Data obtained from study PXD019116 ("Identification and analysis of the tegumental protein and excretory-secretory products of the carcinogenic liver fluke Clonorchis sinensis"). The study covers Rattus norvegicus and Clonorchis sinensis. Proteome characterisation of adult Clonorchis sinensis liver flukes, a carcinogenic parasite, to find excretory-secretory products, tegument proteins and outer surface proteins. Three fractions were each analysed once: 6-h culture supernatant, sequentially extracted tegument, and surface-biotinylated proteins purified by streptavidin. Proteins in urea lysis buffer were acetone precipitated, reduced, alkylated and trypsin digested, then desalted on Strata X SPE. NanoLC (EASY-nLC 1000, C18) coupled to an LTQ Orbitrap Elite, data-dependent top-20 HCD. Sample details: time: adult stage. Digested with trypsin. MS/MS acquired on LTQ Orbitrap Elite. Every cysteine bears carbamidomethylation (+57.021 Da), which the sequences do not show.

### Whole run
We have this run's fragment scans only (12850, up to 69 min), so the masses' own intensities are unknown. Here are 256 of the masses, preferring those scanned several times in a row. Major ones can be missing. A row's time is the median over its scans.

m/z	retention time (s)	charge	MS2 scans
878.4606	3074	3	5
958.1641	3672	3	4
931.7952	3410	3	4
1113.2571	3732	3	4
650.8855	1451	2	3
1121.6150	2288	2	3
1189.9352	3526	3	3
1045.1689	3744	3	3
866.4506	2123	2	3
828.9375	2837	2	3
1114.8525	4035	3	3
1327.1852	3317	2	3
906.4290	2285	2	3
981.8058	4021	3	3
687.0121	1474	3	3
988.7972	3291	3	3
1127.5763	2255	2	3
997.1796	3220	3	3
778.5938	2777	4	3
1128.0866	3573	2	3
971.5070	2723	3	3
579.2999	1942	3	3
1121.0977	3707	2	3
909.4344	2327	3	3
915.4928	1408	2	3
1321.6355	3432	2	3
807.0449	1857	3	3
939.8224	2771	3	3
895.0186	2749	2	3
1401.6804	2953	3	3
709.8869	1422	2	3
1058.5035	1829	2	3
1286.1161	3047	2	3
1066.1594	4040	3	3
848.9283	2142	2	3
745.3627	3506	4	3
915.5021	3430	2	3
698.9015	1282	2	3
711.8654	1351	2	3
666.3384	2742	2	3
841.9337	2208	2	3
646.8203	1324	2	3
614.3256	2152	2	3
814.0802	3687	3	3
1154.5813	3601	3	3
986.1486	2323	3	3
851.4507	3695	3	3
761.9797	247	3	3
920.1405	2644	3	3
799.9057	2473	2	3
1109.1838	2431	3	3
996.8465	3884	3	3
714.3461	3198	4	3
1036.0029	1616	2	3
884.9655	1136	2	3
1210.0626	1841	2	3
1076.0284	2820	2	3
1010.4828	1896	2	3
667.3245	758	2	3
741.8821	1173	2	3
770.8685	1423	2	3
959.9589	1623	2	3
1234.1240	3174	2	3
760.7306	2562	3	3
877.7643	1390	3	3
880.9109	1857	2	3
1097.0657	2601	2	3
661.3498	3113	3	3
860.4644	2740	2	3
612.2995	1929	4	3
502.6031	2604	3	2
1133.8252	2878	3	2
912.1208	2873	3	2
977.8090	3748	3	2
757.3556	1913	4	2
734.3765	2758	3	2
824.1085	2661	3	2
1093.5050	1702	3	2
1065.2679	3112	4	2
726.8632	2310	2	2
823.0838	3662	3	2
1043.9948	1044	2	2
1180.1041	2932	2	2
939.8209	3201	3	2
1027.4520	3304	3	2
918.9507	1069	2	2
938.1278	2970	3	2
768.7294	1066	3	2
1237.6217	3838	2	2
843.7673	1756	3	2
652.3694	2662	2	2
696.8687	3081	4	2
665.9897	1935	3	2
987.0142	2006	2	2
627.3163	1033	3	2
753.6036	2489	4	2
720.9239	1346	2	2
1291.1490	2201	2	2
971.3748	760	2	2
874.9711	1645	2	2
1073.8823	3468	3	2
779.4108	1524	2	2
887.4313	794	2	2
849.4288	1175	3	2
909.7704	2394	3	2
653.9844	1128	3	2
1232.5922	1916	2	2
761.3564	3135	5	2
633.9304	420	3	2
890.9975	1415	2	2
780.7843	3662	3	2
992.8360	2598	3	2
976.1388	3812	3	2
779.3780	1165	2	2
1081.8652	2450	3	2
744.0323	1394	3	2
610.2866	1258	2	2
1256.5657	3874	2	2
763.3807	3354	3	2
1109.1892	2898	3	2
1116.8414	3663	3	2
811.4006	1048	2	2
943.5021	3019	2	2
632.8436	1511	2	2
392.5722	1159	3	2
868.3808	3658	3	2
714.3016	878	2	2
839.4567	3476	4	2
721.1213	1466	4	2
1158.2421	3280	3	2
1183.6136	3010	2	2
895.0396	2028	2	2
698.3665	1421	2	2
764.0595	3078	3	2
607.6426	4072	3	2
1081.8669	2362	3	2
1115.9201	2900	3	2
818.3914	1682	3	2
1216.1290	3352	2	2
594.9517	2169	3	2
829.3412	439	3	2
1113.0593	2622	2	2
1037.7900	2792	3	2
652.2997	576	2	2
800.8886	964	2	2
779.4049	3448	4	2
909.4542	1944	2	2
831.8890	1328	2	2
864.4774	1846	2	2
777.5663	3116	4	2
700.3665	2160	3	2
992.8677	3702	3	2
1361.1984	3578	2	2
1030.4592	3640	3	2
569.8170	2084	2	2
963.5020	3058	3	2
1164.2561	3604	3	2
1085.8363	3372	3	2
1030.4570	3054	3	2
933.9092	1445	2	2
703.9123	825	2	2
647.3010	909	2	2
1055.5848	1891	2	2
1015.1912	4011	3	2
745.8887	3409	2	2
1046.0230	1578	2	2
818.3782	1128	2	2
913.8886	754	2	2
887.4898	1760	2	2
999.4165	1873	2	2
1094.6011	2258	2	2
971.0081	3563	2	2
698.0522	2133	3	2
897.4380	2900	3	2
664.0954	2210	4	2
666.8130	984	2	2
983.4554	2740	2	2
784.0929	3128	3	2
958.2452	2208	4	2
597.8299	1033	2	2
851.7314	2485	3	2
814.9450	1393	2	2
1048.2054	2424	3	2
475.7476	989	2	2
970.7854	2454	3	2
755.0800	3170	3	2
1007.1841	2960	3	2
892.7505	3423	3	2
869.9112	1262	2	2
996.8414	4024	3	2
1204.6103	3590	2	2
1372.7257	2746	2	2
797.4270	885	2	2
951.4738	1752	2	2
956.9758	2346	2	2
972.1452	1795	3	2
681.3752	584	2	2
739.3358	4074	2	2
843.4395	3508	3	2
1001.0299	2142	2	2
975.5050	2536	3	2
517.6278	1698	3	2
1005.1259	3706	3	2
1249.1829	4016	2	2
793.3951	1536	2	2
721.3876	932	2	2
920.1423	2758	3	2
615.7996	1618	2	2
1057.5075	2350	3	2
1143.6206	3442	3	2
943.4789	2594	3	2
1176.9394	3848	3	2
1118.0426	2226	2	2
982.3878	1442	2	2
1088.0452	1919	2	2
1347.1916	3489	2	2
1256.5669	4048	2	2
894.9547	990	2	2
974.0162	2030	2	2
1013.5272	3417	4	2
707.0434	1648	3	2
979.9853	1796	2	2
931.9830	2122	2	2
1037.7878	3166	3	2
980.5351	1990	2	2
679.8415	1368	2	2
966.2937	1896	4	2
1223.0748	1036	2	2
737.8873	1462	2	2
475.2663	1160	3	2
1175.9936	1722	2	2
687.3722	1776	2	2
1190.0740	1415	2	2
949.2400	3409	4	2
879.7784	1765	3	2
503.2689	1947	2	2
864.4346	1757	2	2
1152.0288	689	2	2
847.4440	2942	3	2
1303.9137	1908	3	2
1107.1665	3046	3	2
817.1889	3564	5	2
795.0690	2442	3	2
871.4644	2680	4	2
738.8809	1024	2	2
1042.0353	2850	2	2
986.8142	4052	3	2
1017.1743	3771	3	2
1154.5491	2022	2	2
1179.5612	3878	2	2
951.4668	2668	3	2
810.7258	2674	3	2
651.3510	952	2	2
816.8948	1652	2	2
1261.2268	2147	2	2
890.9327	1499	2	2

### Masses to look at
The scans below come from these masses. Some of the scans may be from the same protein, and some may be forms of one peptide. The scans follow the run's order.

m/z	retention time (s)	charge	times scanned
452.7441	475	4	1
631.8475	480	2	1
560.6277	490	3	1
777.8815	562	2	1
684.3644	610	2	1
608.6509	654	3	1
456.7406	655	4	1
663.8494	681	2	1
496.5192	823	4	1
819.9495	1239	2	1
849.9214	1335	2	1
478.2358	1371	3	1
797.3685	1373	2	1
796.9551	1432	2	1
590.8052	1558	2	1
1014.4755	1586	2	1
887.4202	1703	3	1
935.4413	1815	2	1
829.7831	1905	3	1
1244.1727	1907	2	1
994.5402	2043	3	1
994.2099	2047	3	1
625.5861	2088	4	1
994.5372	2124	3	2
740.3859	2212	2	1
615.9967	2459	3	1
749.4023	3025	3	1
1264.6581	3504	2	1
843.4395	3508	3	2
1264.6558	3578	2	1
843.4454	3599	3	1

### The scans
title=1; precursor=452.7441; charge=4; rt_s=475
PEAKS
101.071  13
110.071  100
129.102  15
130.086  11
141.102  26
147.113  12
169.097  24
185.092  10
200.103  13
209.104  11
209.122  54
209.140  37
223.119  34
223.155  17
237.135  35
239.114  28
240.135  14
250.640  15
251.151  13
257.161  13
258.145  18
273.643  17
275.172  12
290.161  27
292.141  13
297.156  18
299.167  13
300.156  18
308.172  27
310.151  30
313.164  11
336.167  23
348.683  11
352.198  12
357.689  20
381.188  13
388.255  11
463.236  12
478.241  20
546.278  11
Ions assigned:
147.113 → y1 +K
275.172 → y2 +Q
388.255 → y3 +I
237.135 → b2 +HV
308.172 → b3 +A
223.119 → b4(2+) +H
546.278 → b5 +T
273.643 → b5(2+)
357.689 → b7(2+) +PA
129.102 → y1-18
130.086 → y1-17
257.161 → y2-18
258.145 → y2-17
290.161 → b3-18
313.164 → b6-18(2+)
348.683 → b7-18(2+)
463.236 → b9-18(2+)
209.140 → a2
141.102 → internal PA-28
169.097 → internal PA
200.103 → internal AQ
209.104 → internal AH
223.155 → internal HI-28
239.114 → internal HT
240.135 → internal PAA
251.151 → internal HI
292.141 → internal AHT-18
297.156 → internal PAQ
310.151 → internal AHT
336.167 → internal HTP
352.198 → internal THI
381.188 → internal AATH
478.241 → internal PAATH
101.071 → Imm-Q
110.071 → Imm-H
Match: HVAHTPAQTPAATHIQK
Match confidence: high, 99%
Protein: Desmoplakin SH3 domain-containing protein (CSKR_109328, A0A8T1MR32)

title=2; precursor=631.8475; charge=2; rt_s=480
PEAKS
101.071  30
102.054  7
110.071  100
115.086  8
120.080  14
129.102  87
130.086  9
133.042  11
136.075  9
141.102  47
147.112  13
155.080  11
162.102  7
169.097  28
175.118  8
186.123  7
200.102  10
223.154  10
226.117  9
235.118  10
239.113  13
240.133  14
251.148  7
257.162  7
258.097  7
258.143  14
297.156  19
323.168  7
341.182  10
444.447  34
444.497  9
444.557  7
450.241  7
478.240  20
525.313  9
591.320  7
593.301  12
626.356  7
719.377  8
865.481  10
Ions assigned:
147.112 → y1 +K
525.313 → y4 +HIQ
626.356 → y5 +T
865.481 → y8 +PAA
169.097 → b2 +PA
297.156 → b3 +Q
129.102 → y1-18
130.086 → y1-17
257.162 → y2-18
258.143 → y2-17
141.102 → a2
240.133 → internal PAA
341.182 → internal TPAA
478.240 → internal PAATH
591.320 → internal PAATHI
101.071 → Imm-Q
110.071 → Imm-H
Match: PAQTPAATHIQK
Match confidence: high, 99%
Protein: Desmoplakin SH3 domain-containing protein (CSKR_109328, A0A8T1MR32)

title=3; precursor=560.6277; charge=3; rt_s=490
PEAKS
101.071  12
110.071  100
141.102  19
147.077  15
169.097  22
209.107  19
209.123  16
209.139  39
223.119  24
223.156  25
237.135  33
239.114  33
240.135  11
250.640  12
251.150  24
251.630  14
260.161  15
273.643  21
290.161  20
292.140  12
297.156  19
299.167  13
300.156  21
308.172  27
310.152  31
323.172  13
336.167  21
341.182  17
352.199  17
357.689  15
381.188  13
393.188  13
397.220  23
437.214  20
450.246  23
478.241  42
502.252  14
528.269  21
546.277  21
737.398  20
Relative to scan 1, the neutral mass is about 128.09 Da lighter. Recurring here: that scan's b2, b3, b4(2+), b5, b5(2+) and b7(2+).
Ions assigned:
147.077 → y1 +Q
260.161 → y2 +I
397.220 → y3 +H
737.398 → y7
237.135 → b2 +HV
308.172 → b3 +A
223.119 → b4(2+) +H
546.277 → b5 +T
273.643 → b5(2+)
357.689 → b7(2+) +PA
290.161 → b3-18
528.269 → b5-18
209.139 → a2
141.102 → internal PA-28
169.097 → internal PA
223.156 → internal HI-28
239.114 → internal HT
240.135 → internal PAA
251.150 → internal HI
292.140 → internal AHT-18
297.156 → internal PAQ
310.152 → internal AHT
336.167 → internal HTP
341.182 → internal TPAA
352.199 → internal THI
381.188 → internal AATH
478.241 → internal PAATH
101.071 → Imm-Q
110.071 → Imm-H
Match: HVAHTPAQTPAATHIQ
Match confidence: high, 99%
Protein: Desmoplakin SH3 domain-containing protein (CSKR_109328, A0A8T1MR32)

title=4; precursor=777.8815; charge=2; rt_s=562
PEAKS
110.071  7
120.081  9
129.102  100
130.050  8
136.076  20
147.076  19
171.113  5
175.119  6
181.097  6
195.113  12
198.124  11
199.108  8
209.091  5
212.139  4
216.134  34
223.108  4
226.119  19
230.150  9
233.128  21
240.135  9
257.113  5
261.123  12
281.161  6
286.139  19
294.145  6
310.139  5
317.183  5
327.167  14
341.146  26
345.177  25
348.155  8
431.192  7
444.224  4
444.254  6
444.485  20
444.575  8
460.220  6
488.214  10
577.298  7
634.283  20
Ions assigned:
147.076 → y1 +Q
294.145 → y2 +F
634.283 → y5 +PQD
216.134 → b2 +SK
345.177 → b3 +E
130.050 → y1-17
198.124 → b2-18
199.108 → b2-17
327.167 → b3-18
317.183 → a3
341.146 → internal PQD
348.155 → internal PYS
488.214 → internal PQDF
577.298 → internal PYSTK
120.081 → Imm-F
136.076 → Imm-Y
Match: SKEPYSTKPQDFQ
Match confidence: medium, 80%
Not ruled out: other (very low, 20%)
Protein: Myoferlin (CSKR_201251, A0A8T1MNR8), if the peptide is right

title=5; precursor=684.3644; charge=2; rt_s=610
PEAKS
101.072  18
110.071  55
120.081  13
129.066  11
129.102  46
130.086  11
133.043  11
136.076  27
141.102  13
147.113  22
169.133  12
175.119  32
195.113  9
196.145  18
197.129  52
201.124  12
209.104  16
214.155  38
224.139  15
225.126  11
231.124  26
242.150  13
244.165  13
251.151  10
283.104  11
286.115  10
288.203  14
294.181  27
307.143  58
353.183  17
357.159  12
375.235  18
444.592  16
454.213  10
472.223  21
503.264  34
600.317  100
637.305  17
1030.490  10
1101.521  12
Ions assigned:
147.113 → y1 +K
307.143 → y2 +C
503.264 → y4 +PV
600.317 → y5 +P
242.150 → b2 +QL
129.102 → y1-18
130.086 → y1-17
224.139 → b2-18
225.126 → b2-17
353.183 → b3-17
637.305 → b6-18
101.072 → a1
214.155 → a2
286.115 → internal GNN
294.181 → internal PPV
357.159 → internal PVC
454.213 → internal PPVC
133.043 → Imm-C(cam)
Match: QLQGNNIPPVCK
Match confidence: fairly high, 90%
Protein: Myoferlin (CSKR_201251, A0A8T1MNR8)

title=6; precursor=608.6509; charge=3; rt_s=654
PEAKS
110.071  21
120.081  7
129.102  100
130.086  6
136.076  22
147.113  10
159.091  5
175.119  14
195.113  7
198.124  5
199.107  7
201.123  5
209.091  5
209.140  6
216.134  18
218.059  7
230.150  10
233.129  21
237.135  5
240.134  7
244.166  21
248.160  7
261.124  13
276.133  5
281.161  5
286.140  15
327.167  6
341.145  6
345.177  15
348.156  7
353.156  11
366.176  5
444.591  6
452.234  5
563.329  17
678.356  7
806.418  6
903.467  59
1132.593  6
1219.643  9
Ions assigned:
175.119 → y1 +R
563.329 → y4 +FQI
678.356 → y5 +D
806.418 → y6 +Q
903.467 → y7 +P
452.234 → y7(2+)
1219.643 → y10 +STK
216.134 → b2 +SK
345.177 → b3 +E
198.124 → b2-18
199.107 → b2-17
327.167 → b3-18
341.145 → internal PQD
348.156 → internal PYS
120.081 → Imm-F
136.076 → Imm-Y
Match: SKEPYSTKPQDFQIR
Match confidence: high, 99%
Protein: Myoferlin (CSKR_201251, A0A8T1MNR8)

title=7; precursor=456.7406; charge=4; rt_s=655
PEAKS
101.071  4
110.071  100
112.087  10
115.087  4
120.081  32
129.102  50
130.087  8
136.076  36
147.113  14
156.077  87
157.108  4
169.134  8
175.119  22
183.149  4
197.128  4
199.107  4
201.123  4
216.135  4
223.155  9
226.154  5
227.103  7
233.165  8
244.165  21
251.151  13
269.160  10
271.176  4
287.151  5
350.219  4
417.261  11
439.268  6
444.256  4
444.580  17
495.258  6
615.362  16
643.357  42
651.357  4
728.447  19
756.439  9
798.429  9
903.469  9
The same neutral mass as scan 6, at another charge and at about the same time. The peaks in common include that scan's b2, y1 and y7.
Ions assigned:
175.119 → y1 +R
903.469 → y7
216.135 → b2 +SK
157.108 → y1-18
271.176 → y2-17
199.107 → b2-17
101.071 → Imm-Q
112.087 → Imm-R-17
120.081 → Imm-F
136.076 → Imm-Y
Match: SKEPYSTKPQDFQIR
Match confidence: low, 60%
Not ruled out: other (low, 40%)
Protein: Myoferlin (CSKR_201251, A0A8T1MNR8), if the peptide is right

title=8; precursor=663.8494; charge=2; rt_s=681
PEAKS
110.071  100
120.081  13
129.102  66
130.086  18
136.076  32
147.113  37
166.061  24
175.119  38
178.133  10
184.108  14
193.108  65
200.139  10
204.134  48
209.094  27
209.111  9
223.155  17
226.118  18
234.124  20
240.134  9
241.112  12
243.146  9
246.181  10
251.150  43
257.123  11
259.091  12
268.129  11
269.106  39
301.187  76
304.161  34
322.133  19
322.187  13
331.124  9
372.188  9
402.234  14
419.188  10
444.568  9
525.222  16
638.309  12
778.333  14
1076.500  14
Ions assigned:
147.113 → y1 +K
246.181 → y2 +V
269.106 → b2 +HM
525.222 → b5 +AAN
638.309 → b6 +L
129.102 → y1-18
130.086 → y1-17
322.133 → b3-18
241.112 → a2
257.123 → internal AAN
331.124 → internal SEN
110.071 → Imm-H
Match: HMAANLSENLVK
Match confidence: fairly high, 90%
Protein: Myoferlin (CSKR_201251, A0A8T1MNR8)

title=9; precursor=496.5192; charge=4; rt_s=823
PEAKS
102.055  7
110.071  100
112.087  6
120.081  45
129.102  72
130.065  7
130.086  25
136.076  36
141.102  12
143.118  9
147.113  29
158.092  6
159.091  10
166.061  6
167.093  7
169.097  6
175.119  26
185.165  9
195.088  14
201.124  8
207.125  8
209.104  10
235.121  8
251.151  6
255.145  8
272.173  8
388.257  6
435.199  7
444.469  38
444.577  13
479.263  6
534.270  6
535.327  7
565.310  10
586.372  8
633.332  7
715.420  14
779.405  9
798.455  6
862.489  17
Ions assigned:
147.113 → y1 +K
388.257 → y4 +AGL
535.327 → y5 +F
479.263 → y13(3+)
129.102 → y1-18
130.086 → y1-17
435.199 → internal PAHE
534.270 → internal PAHEV
102.055 → Imm-E
110.071 → Imm-H
120.081 → Imm-F
Match: IPAHEVLHSETPHFAGLK
Match confidence: low, 60%
Not ruled out: other (low, 40%)
Protein: Myoferlin (CSKR_201251, A0A8T1MNR8), if the peptide is right

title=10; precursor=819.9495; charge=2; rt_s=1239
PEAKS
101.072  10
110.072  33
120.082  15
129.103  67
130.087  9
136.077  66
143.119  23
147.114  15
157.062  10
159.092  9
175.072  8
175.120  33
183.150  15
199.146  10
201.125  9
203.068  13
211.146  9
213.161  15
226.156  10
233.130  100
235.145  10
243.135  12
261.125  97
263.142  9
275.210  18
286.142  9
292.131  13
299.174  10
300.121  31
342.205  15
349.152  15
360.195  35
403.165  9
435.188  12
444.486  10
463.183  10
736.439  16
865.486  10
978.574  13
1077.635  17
Ions assigned:
147.114 → y1 +K
275.210 → y2 +K
736.439 → y6
865.486 → y7 +E
978.574 → y8 +I
1077.635 → y9 +V
203.068 → b2 +SD
300.121 → b3 +P
463.183 → b4 +Y
129.103 → y1-18
130.087 → y1-17
175.072 → a2
435.188 → a4
299.174 → internal QGL
342.205 → internal VIE
349.152 → internal YQG
360.195 → internal PYV
101.072 → Imm-Q
136.077 → Imm-Y
Match: SDPYVVIEYQGLKK
Match confidence: high, 99%
Protein: Myoferlin (CSKR_201251, A0A8T1MNR8)

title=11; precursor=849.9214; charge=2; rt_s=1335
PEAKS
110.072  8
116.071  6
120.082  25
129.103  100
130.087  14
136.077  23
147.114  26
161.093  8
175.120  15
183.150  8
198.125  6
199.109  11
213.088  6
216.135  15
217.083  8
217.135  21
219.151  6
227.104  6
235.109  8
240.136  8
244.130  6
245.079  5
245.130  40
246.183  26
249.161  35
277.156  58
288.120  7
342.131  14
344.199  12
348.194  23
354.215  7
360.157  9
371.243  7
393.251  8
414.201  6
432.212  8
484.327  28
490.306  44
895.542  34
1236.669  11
Ions assigned:
147.114 → y1 +K
246.183 → y2 +V
393.251 → y3 +F
490.306 → y4 +P
432.212 → b4
129.103 → y1-18
130.087 → y1-17
414.201 → b4-18
161.093 → a2
288.120 → internal SEA
344.199 → internal PFV
360.157 → internal DPF
120.082 → Imm-F
Match: TSKDESEAFVDPFVK
Match confidence: fairly high, 90%
Protein: Myoferlin (CSKR_201251, A0A8T1MNR8)
Probable co-eluting peptide: IYALPEDPKADLPVR (2+), giving y1 175.120, b2 277.156, b3 348.194, y3 371.243, y4 484.327, y8 895.542, y11 1236.669

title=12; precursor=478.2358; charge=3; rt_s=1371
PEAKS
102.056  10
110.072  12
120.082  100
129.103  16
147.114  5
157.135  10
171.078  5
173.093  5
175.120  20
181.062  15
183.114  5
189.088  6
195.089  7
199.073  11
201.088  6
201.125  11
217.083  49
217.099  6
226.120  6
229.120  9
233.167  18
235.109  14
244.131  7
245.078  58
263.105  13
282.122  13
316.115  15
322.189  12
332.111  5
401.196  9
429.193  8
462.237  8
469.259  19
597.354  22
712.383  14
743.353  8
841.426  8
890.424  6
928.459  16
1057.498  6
Ions assigned:
175.120 → y1 +R
322.189 → y2 +F
469.259 → y3 +F
597.354 → y4 +K
712.383 → y5 +D
841.426 → y6 +E
928.459 → y7 +S
1057.498 → y8 +E
233.167 → a2
332.111 → internal DES
102.056 → Imm-E
120.082 → Imm-F
Match: LFDESEDKFFR
Match confidence: high, 99%
Protein: Myoferlin (CSKR_201251, A0A8T1MNR8)

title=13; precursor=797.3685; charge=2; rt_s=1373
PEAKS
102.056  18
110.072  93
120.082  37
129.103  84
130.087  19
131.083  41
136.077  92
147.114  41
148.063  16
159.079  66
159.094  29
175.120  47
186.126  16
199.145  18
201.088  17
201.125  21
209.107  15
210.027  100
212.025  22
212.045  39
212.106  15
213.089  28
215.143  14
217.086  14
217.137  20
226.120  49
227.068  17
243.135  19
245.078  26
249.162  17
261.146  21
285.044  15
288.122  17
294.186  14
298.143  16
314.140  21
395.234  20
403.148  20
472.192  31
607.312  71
Ions assigned:
147.114 → y1 +K
294.186 → y2 +F
395.234 → y3 +T
607.312 → y5 +PD
159.079 → b2 +SA
288.122 → b3 +E
403.148 → b4 +D
129.103 → y1-18
130.087 → y1-17
131.083 → a2
314.140 → internal PDT
472.192 → internal PQMD
102.056 → Imm-E
120.082 → Imm-F
Match: SAEDLPQMDPDTFK
Match confidence: high, 99%
Protein: Myoferlin (CSKR_201251, A0A8T1MNR8)

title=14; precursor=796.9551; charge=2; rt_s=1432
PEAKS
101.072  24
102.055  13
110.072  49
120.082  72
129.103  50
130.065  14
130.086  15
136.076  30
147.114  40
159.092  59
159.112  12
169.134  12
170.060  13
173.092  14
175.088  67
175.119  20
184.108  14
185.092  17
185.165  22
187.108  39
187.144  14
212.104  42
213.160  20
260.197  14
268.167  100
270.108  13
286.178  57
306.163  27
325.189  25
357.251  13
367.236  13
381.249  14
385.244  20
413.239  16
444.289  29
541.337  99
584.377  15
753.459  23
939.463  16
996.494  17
Ions assigned:
147.114 → y1 +K
260.197 → y2 +L
444.289 → y4 +PS
541.337 → y5 +P
996.494 → y10
187.108 → b2 +VS
286.178 → b3 +V
385.244 → b4 +V
129.103 → y1-18
130.086 → y1-17
268.167 → b3-18
367.236 → b4-18
159.112 → a2
357.251 → a4
212.104 → internal GPG
270.108 → internal PGD
102.055 → Imm-E
Match: VSVVIVGPGDEPPSLK
Match confidence: high, 99%
Protein: Myoferlin (CSKR_201251, A0A8T1MNR8)

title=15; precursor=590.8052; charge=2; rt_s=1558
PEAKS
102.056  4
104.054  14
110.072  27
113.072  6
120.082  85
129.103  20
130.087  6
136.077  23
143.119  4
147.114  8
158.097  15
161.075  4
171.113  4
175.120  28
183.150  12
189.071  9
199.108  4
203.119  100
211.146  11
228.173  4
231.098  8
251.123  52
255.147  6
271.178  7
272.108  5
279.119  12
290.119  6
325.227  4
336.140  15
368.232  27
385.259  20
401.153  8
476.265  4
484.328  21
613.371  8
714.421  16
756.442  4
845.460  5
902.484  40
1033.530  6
Ions assigned:
175.120 → y1 +R
385.259 → y3 +PL
484.328 → y4 +V
613.371 → y5 +E
714.421 → y6 +T
845.460 → y7 +M
902.484 → y8 +G
1033.530 → y9 +M
279.119 → b2 +FM
336.140 → b3 +G
271.178 → y2-17
368.232 → y3-17
251.123 → a2
161.075 → internal MG-28
183.150 → internal PL-28
189.071 → internal MG
211.146 → internal PL
231.098 → internal TE
272.108 → internal GMT-18
290.119 → internal GMT
102.056 → Imm-E
104.054 → Imm-M
120.082 → Imm-F
Match: FMGMTEVPLR
Match confidence: high, 99%
Protein: Myoferlin (CSKR_201251, A0A8T1MNR8)

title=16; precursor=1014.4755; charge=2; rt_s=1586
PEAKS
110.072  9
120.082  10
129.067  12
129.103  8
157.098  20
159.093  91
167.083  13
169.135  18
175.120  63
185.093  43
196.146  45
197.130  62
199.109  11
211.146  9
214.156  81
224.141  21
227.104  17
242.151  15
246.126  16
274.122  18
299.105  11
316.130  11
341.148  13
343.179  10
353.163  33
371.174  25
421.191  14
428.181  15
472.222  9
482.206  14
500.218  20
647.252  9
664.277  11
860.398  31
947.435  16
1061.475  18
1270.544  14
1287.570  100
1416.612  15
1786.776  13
Ions assigned:
175.120 → y1 +R
421.191 → y3 +MD
664.277 → y5 +NE
860.398 → y7 +PV
947.435 → y8 +S
1061.475 → y9 +N
1287.570 → y11 +PE
1416.612 → y12 +E
1786.776 → y15 +PSW
242.151 → b2 +QL
647.252 → y5-17
1270.544 → y11-17
224.141 → b2-18
214.156 → a2
157.098 → internal PS-28
167.083 → internal PS-18
169.135 → internal PV-28
185.093 → internal PS
197.130 → internal PV
199.109 → internal EP-28
211.146 → internal LP
227.104 → internal EP
246.126 → internal SW-28
274.122 → internal SW
316.130 → internal WE
341.148 → internal PEN
353.163 → internal PSW-18
371.174 → internal PSW
428.181 → internal PENS
500.218 → internal PSWE
159.093 → Imm-W
Match: QLPSWEPENSPVNEMDR
Match confidence: high, 99%
Protein: Myoferlin (CSKR_201251, A0A8T1MNR8)

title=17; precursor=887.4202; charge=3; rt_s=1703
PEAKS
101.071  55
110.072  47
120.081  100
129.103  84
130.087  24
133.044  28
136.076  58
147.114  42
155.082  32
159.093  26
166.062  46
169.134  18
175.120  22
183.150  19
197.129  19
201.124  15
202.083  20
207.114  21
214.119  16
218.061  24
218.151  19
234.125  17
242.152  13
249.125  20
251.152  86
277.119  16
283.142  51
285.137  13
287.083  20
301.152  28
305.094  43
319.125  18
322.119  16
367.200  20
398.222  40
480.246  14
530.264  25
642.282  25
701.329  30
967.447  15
Ions assigned:
147.114 → y1 +K
367.200 → y3 +GY
530.264 → y4 +Y
701.329 → y6 +GN
301.152 → b3 +ATQ
129.103 → y1-18
130.087 → y1-17
155.082 → b2-18
283.142 → b3-18
101.071 → Imm-Q
120.081 → Imm-F
136.076 → Imm-Y
Match: ATQMPGEKDDPVEFEVSVGNYGYK
Match confidence: low, 60%
Not ruled out: other (low, 40%)
Protein: Myoferlin (CSKR_201251, A0A8T1MNR8), if the peptide is right

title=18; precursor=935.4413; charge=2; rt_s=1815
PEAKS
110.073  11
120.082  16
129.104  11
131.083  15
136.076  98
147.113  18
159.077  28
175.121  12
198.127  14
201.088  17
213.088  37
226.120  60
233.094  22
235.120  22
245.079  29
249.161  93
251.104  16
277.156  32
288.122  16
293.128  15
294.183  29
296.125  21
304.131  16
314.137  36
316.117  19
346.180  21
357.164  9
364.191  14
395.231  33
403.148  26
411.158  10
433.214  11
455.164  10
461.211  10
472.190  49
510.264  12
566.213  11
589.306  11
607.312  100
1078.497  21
Relative to scan 13, this peptide measures about 276.15 Da heavier. Recurring here: scan 13's y1, y2, y3 and y5.
Ions assigned:
147.113 → y1 +K
294.183 → y2 +F
395.231 → y3 +T
510.264 → y4 +D
607.312 → y5 +P
1078.497 → y9
277.156 → b2 +IY
364.191 → b3 +S
129.104 → y1-18
589.306 → y5-18
346.180 → b3-18
249.161 → a2
131.083 → internal SA-28
159.077 → internal SA
198.127 → internal PQ-28
201.088 → internal AE
213.088 → internal DP
226.120 → internal PQ
233.094 → internal YS-18
245.079 → internal ED
251.104 → internal YS
288.122 → internal SAE
296.125 → internal PDT-18
314.137 → internal PDT
316.117 → internal AED
357.164 → internal PQM
403.148 → internal SAED
472.190 → internal PQMD
120.082 → Imm-F
136.076 → Imm-Y
Match: IYSAEDLPQMDPDTFK
Match confidence: high, 99%
Protein: Myoferlin (CSKR_201251, A0A8T1MNR8)

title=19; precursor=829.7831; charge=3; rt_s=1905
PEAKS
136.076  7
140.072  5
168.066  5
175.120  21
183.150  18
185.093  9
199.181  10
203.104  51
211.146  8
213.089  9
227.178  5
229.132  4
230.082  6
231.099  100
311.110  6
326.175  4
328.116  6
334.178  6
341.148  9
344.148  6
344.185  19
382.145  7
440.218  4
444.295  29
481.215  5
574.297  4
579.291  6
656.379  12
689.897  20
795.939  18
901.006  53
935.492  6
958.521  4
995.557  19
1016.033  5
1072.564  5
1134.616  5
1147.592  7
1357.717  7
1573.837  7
Ions assigned:
175.120 → y1 +R
444.295 → y4 +VVA
656.379 → y6 +PD
995.557 → y9 +PIE
689.897 → y12(2+) +QVR
795.939 → y14(2+) +PD
901.006 → y16(2+) +PI
958.521 → y17(2+) +D
1016.033 → y18(2+) +D
231.099 → b2 +TE
344.185 → b3 +L
229.132 → y2-17
1573.837 → y14-17
213.089 → b2-18
326.175 → b3-18
203.104 → a2
183.150 → internal PI-28
199.181 → internal LL-28
211.146 → internal PI
227.178 → internal LL
328.116 → internal DDP
341.148 → internal PDQ
344.148 → internal LDD
440.218 → internal PDQV
Match: TELLDDPIPDQVRPIEPDVVAR
Match confidence: high, 99%
Protein: Myoferlin (CSKR_201251, A0A8T1MNR8)

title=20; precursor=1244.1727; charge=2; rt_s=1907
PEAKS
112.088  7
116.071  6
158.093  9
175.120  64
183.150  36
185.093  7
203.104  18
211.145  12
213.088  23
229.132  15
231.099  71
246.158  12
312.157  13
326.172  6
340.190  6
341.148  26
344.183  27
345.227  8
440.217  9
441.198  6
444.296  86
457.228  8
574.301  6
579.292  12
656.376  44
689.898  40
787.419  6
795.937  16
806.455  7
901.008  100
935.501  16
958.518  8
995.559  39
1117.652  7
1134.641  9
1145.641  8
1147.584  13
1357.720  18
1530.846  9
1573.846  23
The same neutral mass as scan 19, at another charge and at about the same time. The peaks in common include scan 19's y1, y4, y6, y9, y12(2+), y14(2+), y16(2+) and y17(2+).
Ions assigned:
175.120 → y1 +R
246.158 → y2 +A
345.227 → y3 +V
444.296 → y4 +V
656.376 → y6 +PD
995.559 → y9 +PIE
689.898 → y12(2+) +QVR
795.937 → y14(2+) +PD
901.008 → y16(2+) +PI
958.518 → y17(2+) +D
231.099 → b2 +TE
344.183 → b3 +L
158.093 → y1-17
229.132 → y2-17
1134.641 → y10-17
1573.846 → y14-17
787.419 → y14-17(2+)
213.088 → b2-18
326.172 → b3-18
203.104 → a2
183.150 → internal PI-28
211.145 → internal PI
312.157 → internal PDV
340.190 → internal PIE
341.148 → internal PDQ
440.217 → internal PDQV
441.198 → internal LDDP
112.088 → Imm-R-17
Match: TELLDDPIPDQVRPIEPDVVAR
Match confidence: high, 99%
Protein: Myoferlin (CSKR_201251, A0A8T1MNR8)

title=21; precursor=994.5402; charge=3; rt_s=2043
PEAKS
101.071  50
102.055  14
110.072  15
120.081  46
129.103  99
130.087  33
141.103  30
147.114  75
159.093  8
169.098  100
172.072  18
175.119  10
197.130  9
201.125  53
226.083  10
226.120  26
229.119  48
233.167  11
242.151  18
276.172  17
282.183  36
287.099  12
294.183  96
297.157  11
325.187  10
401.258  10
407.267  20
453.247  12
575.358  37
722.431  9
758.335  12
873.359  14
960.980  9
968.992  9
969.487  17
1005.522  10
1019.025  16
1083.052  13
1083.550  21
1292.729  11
Ions assigned:
147.114 → y1 +K
294.183 → y2 +F
407.267 → y3 +I
575.358 → y5 +PA
229.119 → b2 +VE
758.335 → b7
873.359 → b8 +D
969.487 → b18(2+)
1019.025 → b19(2+) +V
1083.052 → b20(2+) +Q
129.103 → y1-18
130.087 → y1-17
276.172 → y2-18
960.980 → b18-17(2+)
201.125 → a2
141.103 → internal PA-28
169.098 → internal PA
172.072 → internal NG
226.120 → internal QP
242.151 → internal QL
282.183 → internal PAI
287.099 → internal NGD
297.157 → internal QPA
325.187 → internal PAGV
453.247 → internal PAGVQ
101.071 → Imm-Q
102.055 → Imm-E
120.081 → Imm-F
1083.550 → b20(2+) 13C
Match: VENGDKDDIETNLLRPAGVQLQPAIFK isolated at M+1
Match confidence: fairly high, 85%
Not ruled out: other (very low, 15%)
Protein: Myoferlin (CSKR_201251, A0A8T1MNR8)

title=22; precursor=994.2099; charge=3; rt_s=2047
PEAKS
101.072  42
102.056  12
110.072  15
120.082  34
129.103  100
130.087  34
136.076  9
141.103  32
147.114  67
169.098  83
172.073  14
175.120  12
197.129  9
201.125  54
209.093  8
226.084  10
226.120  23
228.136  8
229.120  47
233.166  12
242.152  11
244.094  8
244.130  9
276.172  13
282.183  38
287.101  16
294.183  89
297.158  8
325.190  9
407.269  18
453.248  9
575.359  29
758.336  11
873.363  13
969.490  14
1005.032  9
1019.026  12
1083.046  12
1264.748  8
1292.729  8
Ions assigned:
147.114 → y1 +K
294.183 → y2 +F
407.269 → y3 +I
575.359 → y5 +PA
229.120 → b2 +VE
758.336 → b7
873.363 → b8 +D
969.490 → b18(2+)
1019.026 → b19(2+) +V
1083.046 → b20(2+) +Q
129.103 → y1-18
130.087 → y1-17
276.172 → y2-18
201.125 → a2
141.103 → internal PA-28
169.098 → internal PA
172.073 → internal NG
226.084 → internal EN-18
226.120 → internal QP
228.136 → internal NL
242.152 → internal QL
244.094 → internal EN
244.130 → internal DK
282.183 → internal PAI
287.101 → internal NGD
297.158 → internal QPA
325.190 → internal PAGV
453.248 → internal PAGVQ
101.072 → Imm-Q
102.056 → Imm-E
120.082 → Imm-F
Match: VENGDKDDIETNLLRPAGVQLQPAIFK
Match confidence: fairly high, 90%
Protein: Myoferlin (CSKR_201251, A0A8T1MNR8)

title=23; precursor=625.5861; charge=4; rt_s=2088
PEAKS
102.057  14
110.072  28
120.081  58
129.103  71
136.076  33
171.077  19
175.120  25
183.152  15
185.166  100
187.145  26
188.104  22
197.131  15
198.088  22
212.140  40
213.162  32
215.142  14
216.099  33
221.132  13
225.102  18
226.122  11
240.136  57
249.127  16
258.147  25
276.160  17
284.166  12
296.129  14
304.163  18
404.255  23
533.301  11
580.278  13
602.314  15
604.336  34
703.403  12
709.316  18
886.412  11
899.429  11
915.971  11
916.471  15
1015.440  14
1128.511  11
Ions assigned:
276.160 → y2 +EK
404.255 → y3 +K
533.301 → y4 +E
604.336 → y5 +A
703.403 → y6 +V
915.971 → y16(2+)
213.162 → b2 +LV
129.103 → y1-18
258.147 → y2-18
185.166 → a2
102.057 → Imm-E
916.471 → y16(2+) 13C
Match: LVNTLQADADRLEDELVAEKEK
Match confidence: fairly high, 90%
Protein: Tropomyosin (CSKR_102782, A0A8T1LWB7)

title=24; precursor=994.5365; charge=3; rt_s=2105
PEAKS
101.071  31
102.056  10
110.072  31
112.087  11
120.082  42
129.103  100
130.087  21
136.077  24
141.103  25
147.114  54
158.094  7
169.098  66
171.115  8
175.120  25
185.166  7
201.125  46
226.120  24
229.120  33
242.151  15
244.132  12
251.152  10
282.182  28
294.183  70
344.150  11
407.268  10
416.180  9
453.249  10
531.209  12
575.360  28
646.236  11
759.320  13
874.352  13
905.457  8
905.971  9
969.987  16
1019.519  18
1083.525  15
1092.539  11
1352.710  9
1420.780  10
Compared with scan 22, this peptide measures about 0.98 Da heavier. Shared peaks include that scan's b2, y1, y2, y3 and y5. Shifted by that mass, divided by the ion's charge: scan 22's b7 to 759.320, b8 to 874.352, b18(2+) to 969.987, b19(2+) to 1019.519.
Ions assigned:
147.114 → y1 +K
294.183 → y2 +F
407.268 → y3 +I
575.360 → y5 +PA
229.120 → b2 +VE
344.150 → b3 +N(+0.98)
759.320 → b7
874.352 → b8 +D
969.987 → b18(2+)
1019.519 → b19(2+) +V
129.103 → y1-18
130.087 → y1-17
201.125 → a2
141.103 → internal PA-28
169.098 → internal PA
226.120 → internal QP
242.151 → internal QL
244.132 → internal DK
282.182 → internal PAI
416.180 → internal N(+0.98)GDK
453.249 → internal PAGVQ
101.071 → Imm-Q
102.056 → Imm-E
112.087 → Imm-R-17
120.082 → Imm-F
Match: VEN(+0.98)GDKDDIETNLLRPAGVQLQPAIFK
Match confidence: fairly high, 90%
Protein: Myoferlin (CSKR_201251, A0A8T1MNR8)

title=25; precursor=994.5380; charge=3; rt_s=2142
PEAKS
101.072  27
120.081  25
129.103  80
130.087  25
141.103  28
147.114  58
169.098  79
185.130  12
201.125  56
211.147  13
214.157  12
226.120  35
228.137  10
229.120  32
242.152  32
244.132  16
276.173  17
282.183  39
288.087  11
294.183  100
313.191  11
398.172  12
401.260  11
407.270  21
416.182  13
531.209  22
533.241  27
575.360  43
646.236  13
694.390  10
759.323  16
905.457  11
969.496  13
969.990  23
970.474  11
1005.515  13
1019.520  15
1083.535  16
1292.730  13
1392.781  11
Same precursor as scan 24. The peaks in common include that scan's b2, b7, b18(2+), b19(2+), y1, y2, y3 and y5.
Ions assigned:
147.114 → y1 +K
294.183 → y2 +F
407.270 → y3 +I
575.360 → y5 +PA
229.120 → b2 +VE
759.323 → b7
969.990 → b18(2+)
1019.520 → b19(2+) +V
1083.535 → b20(2+) +Q
129.103 → y1-18
130.087 → y1-17
276.173 → y2-18
201.125 → a2
141.103 → internal PA-28
169.098 → internal PA
185.130 → internal AI
214.157 → internal QL-28
226.120 → internal QP
228.137 → internal NL
242.152 → internal QL
244.132 → internal DK
282.183 → internal PAI
288.087 → internal N(+0.98)GD
416.182 → internal N(+0.98)GDK
101.072 → Imm-Q
120.081 → Imm-F
Match: VEN(+0.98)GDKDDIETNLLRPAGVQLQPAIFK
Match confidence: medium, 75%
Not ruled out: other (very low, 25%)
Protein: Myoferlin (CSKR_201251, A0A8T1MNR8), if the peptide is right

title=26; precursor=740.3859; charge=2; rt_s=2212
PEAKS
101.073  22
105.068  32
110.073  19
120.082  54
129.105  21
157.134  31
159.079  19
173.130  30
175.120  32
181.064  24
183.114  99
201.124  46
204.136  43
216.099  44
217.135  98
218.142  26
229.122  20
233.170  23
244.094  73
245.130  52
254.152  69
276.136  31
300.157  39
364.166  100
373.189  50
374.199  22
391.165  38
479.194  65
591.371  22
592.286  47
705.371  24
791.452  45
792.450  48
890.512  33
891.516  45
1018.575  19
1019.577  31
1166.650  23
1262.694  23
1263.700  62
Ions assigned:
204.136 → y2 +GK
364.166 → y3 +C
479.194 → y4 +D
592.286 → y5 +L
705.371 → y6 +I
201.124 → b2 +IS
183.114 → b2-18
254.152 → b3-18
173.130 → a2
300.157 → internal ALD
391.165 → internal DQF
101.073 → Imm-Q
120.082 → Imm-F
Match: ISALDQFILDCGK
Match confidence: high, 99%
Protein: Myoferlin (CSKR_201251, A0A8T1MNR8)

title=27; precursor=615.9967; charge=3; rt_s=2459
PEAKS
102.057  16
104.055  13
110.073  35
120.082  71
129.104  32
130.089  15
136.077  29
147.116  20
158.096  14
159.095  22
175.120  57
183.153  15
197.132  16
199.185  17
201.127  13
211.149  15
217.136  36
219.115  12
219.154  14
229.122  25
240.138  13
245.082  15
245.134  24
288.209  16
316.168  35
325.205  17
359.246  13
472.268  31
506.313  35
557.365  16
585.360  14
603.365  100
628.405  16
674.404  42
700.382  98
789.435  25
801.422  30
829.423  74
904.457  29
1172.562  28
Ions assigned:
175.120 → y1 +R
288.209 → y2 +L
359.246 → y3 +A
506.313 → y4 +F
603.365 → y5 +P
674.404 → y6 +A
789.435 → y7 +D
904.457 → y8 +D
325.205 → b3 +RPA
472.268 → b4 +F
585.360 → b5 +L
700.382 → b6 +D
829.423 → b7 +E
1172.562 → b10 +LDD
158.096 → y1-17
201.127 → internal LD-28
219.115 → internal AF
229.122 → internal LD
316.168 → internal PAF
102.057 → Imm-E
120.082 → Imm-F
Match: RPAFLDELDDAPFALR
Match confidence: high, 99%
Protein: Desmoplakin SH3 domain-containing protein (CSKR_109328, A0A8T1MR32)

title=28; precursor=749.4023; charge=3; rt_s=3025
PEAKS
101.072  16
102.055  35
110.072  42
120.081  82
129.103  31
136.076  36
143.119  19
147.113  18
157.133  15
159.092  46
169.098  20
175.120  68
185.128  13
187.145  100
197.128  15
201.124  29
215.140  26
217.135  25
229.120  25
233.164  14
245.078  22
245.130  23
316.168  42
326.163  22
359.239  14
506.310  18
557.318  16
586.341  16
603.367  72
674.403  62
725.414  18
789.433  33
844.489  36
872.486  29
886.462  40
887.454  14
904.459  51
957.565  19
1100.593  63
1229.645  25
Relative to scan 27, this peptide measures about 400.22 Da heavier. Recurring here: scan 27's y1, y3, y4, y5, y6, y7 and y8. Moved by the same mass: scan 27's b3 to 725.414 (b6 here), b4 to 872.486 (b7 here), b6 to 1100.593 (b9 here), b7 to 1229.645 (b10 here).
Ions assigned:
175.120 → y1 +R
359.239 → y3 +AL
506.310 → y4 +F
603.367 → y5 +P
674.403 → y6 +A
789.433 → y7 +D
904.459 → y8 +D
215.140 → b2 +TL
557.318 → b4 +WR
725.414 → b6 +PA
872.486 → b7 +F
1100.593 → b9 +LD
1229.645 → b10 +E
586.341 → y5-17
886.462 → y8-18
197.128 → b2-18
187.145 → a2
844.489 → a7
157.133 → internal AL-28
169.098 → internal PA
185.128 → internal AL
201.124 → internal LD-28
217.135 → internal PF-28
229.120 → internal LD
245.078 → internal DE
245.130 → internal PF
316.168 → internal PAF
102.055 → Imm-E
120.081 → Imm-F
159.092 → Imm-W
Match: TLWRPAFLDELDDAPFALR
Match confidence: high, 99%
Protein: Desmoplakin SH3 domain-containing protein (CSKR_109328, A0A8T1MR32)

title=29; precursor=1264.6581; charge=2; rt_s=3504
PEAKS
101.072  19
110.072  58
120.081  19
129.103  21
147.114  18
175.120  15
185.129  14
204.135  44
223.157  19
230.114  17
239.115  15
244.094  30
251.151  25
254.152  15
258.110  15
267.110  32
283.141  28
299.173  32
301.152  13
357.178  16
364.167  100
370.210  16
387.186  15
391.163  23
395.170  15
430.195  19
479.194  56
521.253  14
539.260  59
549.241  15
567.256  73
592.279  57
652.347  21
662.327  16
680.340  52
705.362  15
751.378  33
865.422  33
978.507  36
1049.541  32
Compared with scan 26, the neutral mass is about 1048.54 Da heavier. The peaks in common include scan 26's y2, y3, y4, y5 and y6.
Ions assigned:
147.114 → y1 +K
204.135 → y2 +G
364.167 → y3 +C
479.194 → y4 +D
592.279 → y5 +L
705.362 → y6 +I
301.152 → b3 +ATQ
430.195 → b4 +E
567.256 → b5 +H
680.340 → b6 +L
751.378 → b7 +A
865.422 → b8 +N
978.507 → b9 +L
1049.541 → b10 +A
129.103 → y1-18
283.141 → b3-18
549.241 → b5-18
662.327 → b6-18
539.260 → a5
652.347 → a6
185.129 → internal LA
223.157 → internal HL-28
230.114 → internal TQ
239.115 → internal EH-28
244.094 → internal DQ
251.151 → internal HL
258.110 → internal QE
267.110 → internal EH
299.173 → internal LAN
357.178 → internal LDQ
370.210 → internal ANLA
391.163 → internal DQF
395.170 → internal QEH
101.072 → Imm-Q
110.072 → Imm-H
120.081 → Imm-F
Match: ATQEHLANLAISALDQFILDCGK
Match confidence: high, 99%
Protein: Myoferlin (CSKR_201251, A0A8T1MNR8)

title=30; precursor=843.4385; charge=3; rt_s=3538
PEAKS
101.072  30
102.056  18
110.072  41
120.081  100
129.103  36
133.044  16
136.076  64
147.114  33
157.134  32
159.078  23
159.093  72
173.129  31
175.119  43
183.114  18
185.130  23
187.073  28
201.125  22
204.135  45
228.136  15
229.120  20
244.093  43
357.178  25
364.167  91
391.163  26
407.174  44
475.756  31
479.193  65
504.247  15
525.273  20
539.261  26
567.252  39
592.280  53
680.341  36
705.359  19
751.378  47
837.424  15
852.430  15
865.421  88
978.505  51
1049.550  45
The same neutral mass as scan 29, at another charge. Recurring here: that scan's b9, b10, y1, y2, y3, y4, y5 and y6.
Ions assigned:
147.114 → y1 +K
204.135 → y2 +G
364.167 → y3 +C
479.193 → y4 +D
592.280 → y5 +L
705.359 → y6 +I
852.430 → y7 +F
567.252 → b5
680.341 → b6 +L
751.378 → b7 +A
865.421 → b8 +N
978.505 → b9 +L
1049.550 → b10 +A
525.273 → b10(2+)
129.103 → y1-18
539.261 → y9-18(2+)
837.424 → a8
157.134 → internal LA-28
159.078 → internal SA
173.129 → internal IS-28
183.114 → internal IS-18
185.130 → internal LA
201.125 → internal IS
228.136 → internal NL
229.120 → internal LD
244.093 → internal DQ
357.178 → internal LDQ
391.163 → internal DQF
504.247 → internal LDQF
101.072 → Imm-Q
102.056 → Imm-E
110.072 → Imm-H
120.081 → Imm-F
133.044 → Imm-C(cam)
Match: ATQEHLANLAISALDQFILDCGK
Match confidence: high, 99%
Protein: Myoferlin (CSKR_201251, A0A8T1MNR8)

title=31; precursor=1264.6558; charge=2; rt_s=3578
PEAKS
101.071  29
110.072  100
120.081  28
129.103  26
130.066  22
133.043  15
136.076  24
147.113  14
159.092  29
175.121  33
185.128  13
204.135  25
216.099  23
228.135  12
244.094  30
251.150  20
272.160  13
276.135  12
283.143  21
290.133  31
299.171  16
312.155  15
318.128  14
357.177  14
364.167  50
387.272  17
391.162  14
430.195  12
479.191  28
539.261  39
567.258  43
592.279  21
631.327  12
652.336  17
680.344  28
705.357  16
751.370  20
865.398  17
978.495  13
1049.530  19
The same neutral mass as scan 30, at another charge. The peaks in common include scan 30's b9, b10, y1, y2, y3, y4, y5 and y6.
Ions assigned:
147.113 → y1 +K
204.135 → y2 +G
364.167 → y3 +C
479.191 → y4 +D
592.279 → y5 +L
705.357 → y6 +I
430.195 → b4
567.258 → b5 +H
680.344 → b6 +L
751.370 → b7 +A
978.495 → b9 +NL
1049.530 → b10 +A
129.103 → y1-18
631.327 → y11-18(2+)
283.143 → b3-18
652.336 → b13-17(2+)
539.261 → a5
185.128 → internal LA
216.099 → internal DQ-28
228.135 → internal NL
244.094 → internal DQ
251.150 → internal HL
272.160 → internal AIS
276.135 → internal QF
299.171 → internal LAN
357.177 → internal LDQ
391.162 → internal DQF
101.071 → Imm-Q
110.072 → Imm-H
120.081 → Imm-F
133.043 → Imm-C(cam)
Match: ATQEHLANLAISALDQFILDCGK
Match confidence: high, 99%
Protein: Myoferlin (CSKR_201251, A0A8T1MNR8)

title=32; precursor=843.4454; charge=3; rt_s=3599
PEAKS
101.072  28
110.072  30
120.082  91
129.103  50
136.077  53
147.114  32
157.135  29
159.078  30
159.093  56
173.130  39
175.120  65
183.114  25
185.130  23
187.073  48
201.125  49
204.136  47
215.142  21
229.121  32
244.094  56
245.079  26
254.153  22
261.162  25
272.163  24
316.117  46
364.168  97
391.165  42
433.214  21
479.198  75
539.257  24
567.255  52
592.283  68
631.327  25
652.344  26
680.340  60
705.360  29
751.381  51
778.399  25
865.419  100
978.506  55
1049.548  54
Same neutral mass as scan 29, in a different charge state, but 2 min later. Recurring here: scan 29's b9, b10, y1, y2, y3, y4, y5 and y6.
Ions assigned:
147.114 → y1 +K
204.136 → y2 +G
364.168 → y3 +C
479.198 → y4 +D
592.283 → y5 +L
705.360 → y6 +I
567.255 → b5
680.340 → b6 +L
751.381 → b7 +A
865.419 → b8 +N
433.214 → b8(2+)
978.506 → b9 +L
1049.548 → b10 +A
129.103 → y1-18
539.257 → y9-18(2+)
631.327 → y11-18(2+)
652.344 → b13-17(2+)
157.135 → internal LA-28
159.078 → internal SA
173.130 → internal IS-28
183.114 → internal IS-18
185.130 → internal LA
201.125 → internal IS
229.121 → internal LD
244.094 → internal DQ
254.153 → internal AIS-18
261.162 → internal FI
272.163 → internal AIS
391.165 → internal DQF
101.072 → Imm-Q
110.072 → Imm-H
120.082 → Imm-F
Match: ATQEHLANLAISALDQFILDCGK
Match confidence: high, 99%
Protein: Myoferlin (CSKR_201251, A0A8T1MNR8)

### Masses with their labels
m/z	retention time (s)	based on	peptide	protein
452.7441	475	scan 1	HVAHTPAQTPAATHIQK	Desmoplakin SH3 domain-containing protein (A0A8T1MR32)
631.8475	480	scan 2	PAQTPAATHIQK	Desmoplakin SH3 domain-containing protein (A0A8T1MR32)
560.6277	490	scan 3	HVAHTPAQTPAATHIQ	Desmoplakin SH3 domain-containing protein (A0A8T1MR32)
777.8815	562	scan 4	SKEPYSTKPQDFQ (uncertain)	Myoferlin (A0A8T1MNR8), if the peptide is right
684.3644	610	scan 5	QLQGNNIPPVCK	Myoferlin (A0A8T1MNR8)
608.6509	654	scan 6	SKEPYSTKPQDFQIR	Myoferlin (A0A8T1MNR8)
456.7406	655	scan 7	SKEPYSTKPQDFQIR (uncertain)	Myoferlin (A0A8T1MNR8), if the peptide is right
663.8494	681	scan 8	HMAANLSENLVK	Myoferlin (A0A8T1MNR8)
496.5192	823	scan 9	IPAHEVLHSETPHFAGLK (uncertain)	Myoferlin (A0A8T1MNR8), if the peptide is right
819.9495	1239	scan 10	SDPYVVIEYQGLKK	Myoferlin (A0A8T1MNR8)
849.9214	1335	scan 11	TSKDESEAFVDPFVK	Myoferlin (A0A8T1MNR8)
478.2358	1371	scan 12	LFDESEDKFFR	Myoferlin (A0A8T1MNR8)
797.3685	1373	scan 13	SAEDLPQMDPDTFK	Myoferlin (A0A8T1MNR8)
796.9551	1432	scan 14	VSVVIVGPGDEPPSLK	Myoferlin (A0A8T1MNR8)
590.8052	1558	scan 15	FMGMTEVPLR	Myoferlin (A0A8T1MNR8)
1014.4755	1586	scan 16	QLPSWEPENSPVNEMDR	Myoferlin (A0A8T1MNR8)
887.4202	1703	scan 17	ATQMPGEKDDPVEFEVSVGNYGYK (uncertain)	Myoferlin (A0A8T1MNR8), if the peptide is right
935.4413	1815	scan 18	IYSAEDLPQMDPDTFK	Myoferlin (A0A8T1MNR8)
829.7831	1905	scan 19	TELLDDPIPDQVRPIEPDVVAR	Myoferlin (A0A8T1MNR8)
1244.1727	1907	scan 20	TELLDDPIPDQVRPIEPDVVAR	Myoferlin (A0A8T1MNR8)
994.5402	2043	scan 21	VENGDKDDIETNLLRPAGVQLQPAIFK isolated at M+1	Myoferlin (A0A8T1MNR8)
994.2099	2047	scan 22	VENGDKDDIETNLLRPAGVQLQPAIFK	Myoferlin (A0A8T1MNR8)
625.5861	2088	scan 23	LVNTLQADADRLEDELVAEKEK	Tropomyosin (A0A8T1LWB7)
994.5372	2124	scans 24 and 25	VEN(+0.98)GDKDDIETNLLRPAGVQLQPAIFK	Myoferlin (A0A8T1MNR8)
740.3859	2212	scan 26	ISALDQFILDCGK	Myoferlin (A0A8T1MNR8)
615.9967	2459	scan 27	RPAFLDELDDAPFALR	Desmoplakin SH3 domain-containing protein (A0A8T1MR32)
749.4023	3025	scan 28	TLWRPAFLDELDDAPFALR	Desmoplakin SH3 domain-containing protein (A0A8T1MR32)
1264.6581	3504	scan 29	ATQEHLANLAISALDQFILDCGK	Myoferlin (A0A8T1MNR8)
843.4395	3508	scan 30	ATQEHLANLAISALDQFILDCGK	Myoferlin (A0A8T1MNR8)
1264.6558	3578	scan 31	ATQEHLANLAISALDQFILDCGK	Myoferlin (A0A8T1MNR8)
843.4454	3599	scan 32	ATQEHLANLAISALDQFILDCGK	Myoferlin (A0A8T1MNR8)

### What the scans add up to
- Scans 1, 2, 3, 27 and 28: 5 peptides of Desmoplakin SH3 domain-containing protein (CSKR_109328, A0A8T1MR32). These scans cover residues 462-480 and 1169-1185 of its 2447 residues.
- Scans 5, 6, 8, 10, 11, 12, 13, 14, 15, 16, 18, 19, 20, 21, 22, 24, 26, 29, 30, 31 and 32: 15 peptides of Myoferlin (CSKR_201251, A0A8T1MNR8). These scans cover residues 25-38, 85-94, 192-206, 214-225, 323-365, 368-383, 387-401, 523-544, 643-654, 663-702 and 804-814 of its 2060 residues. Scans 4, 7, 9, 17 and 25 may belong here too.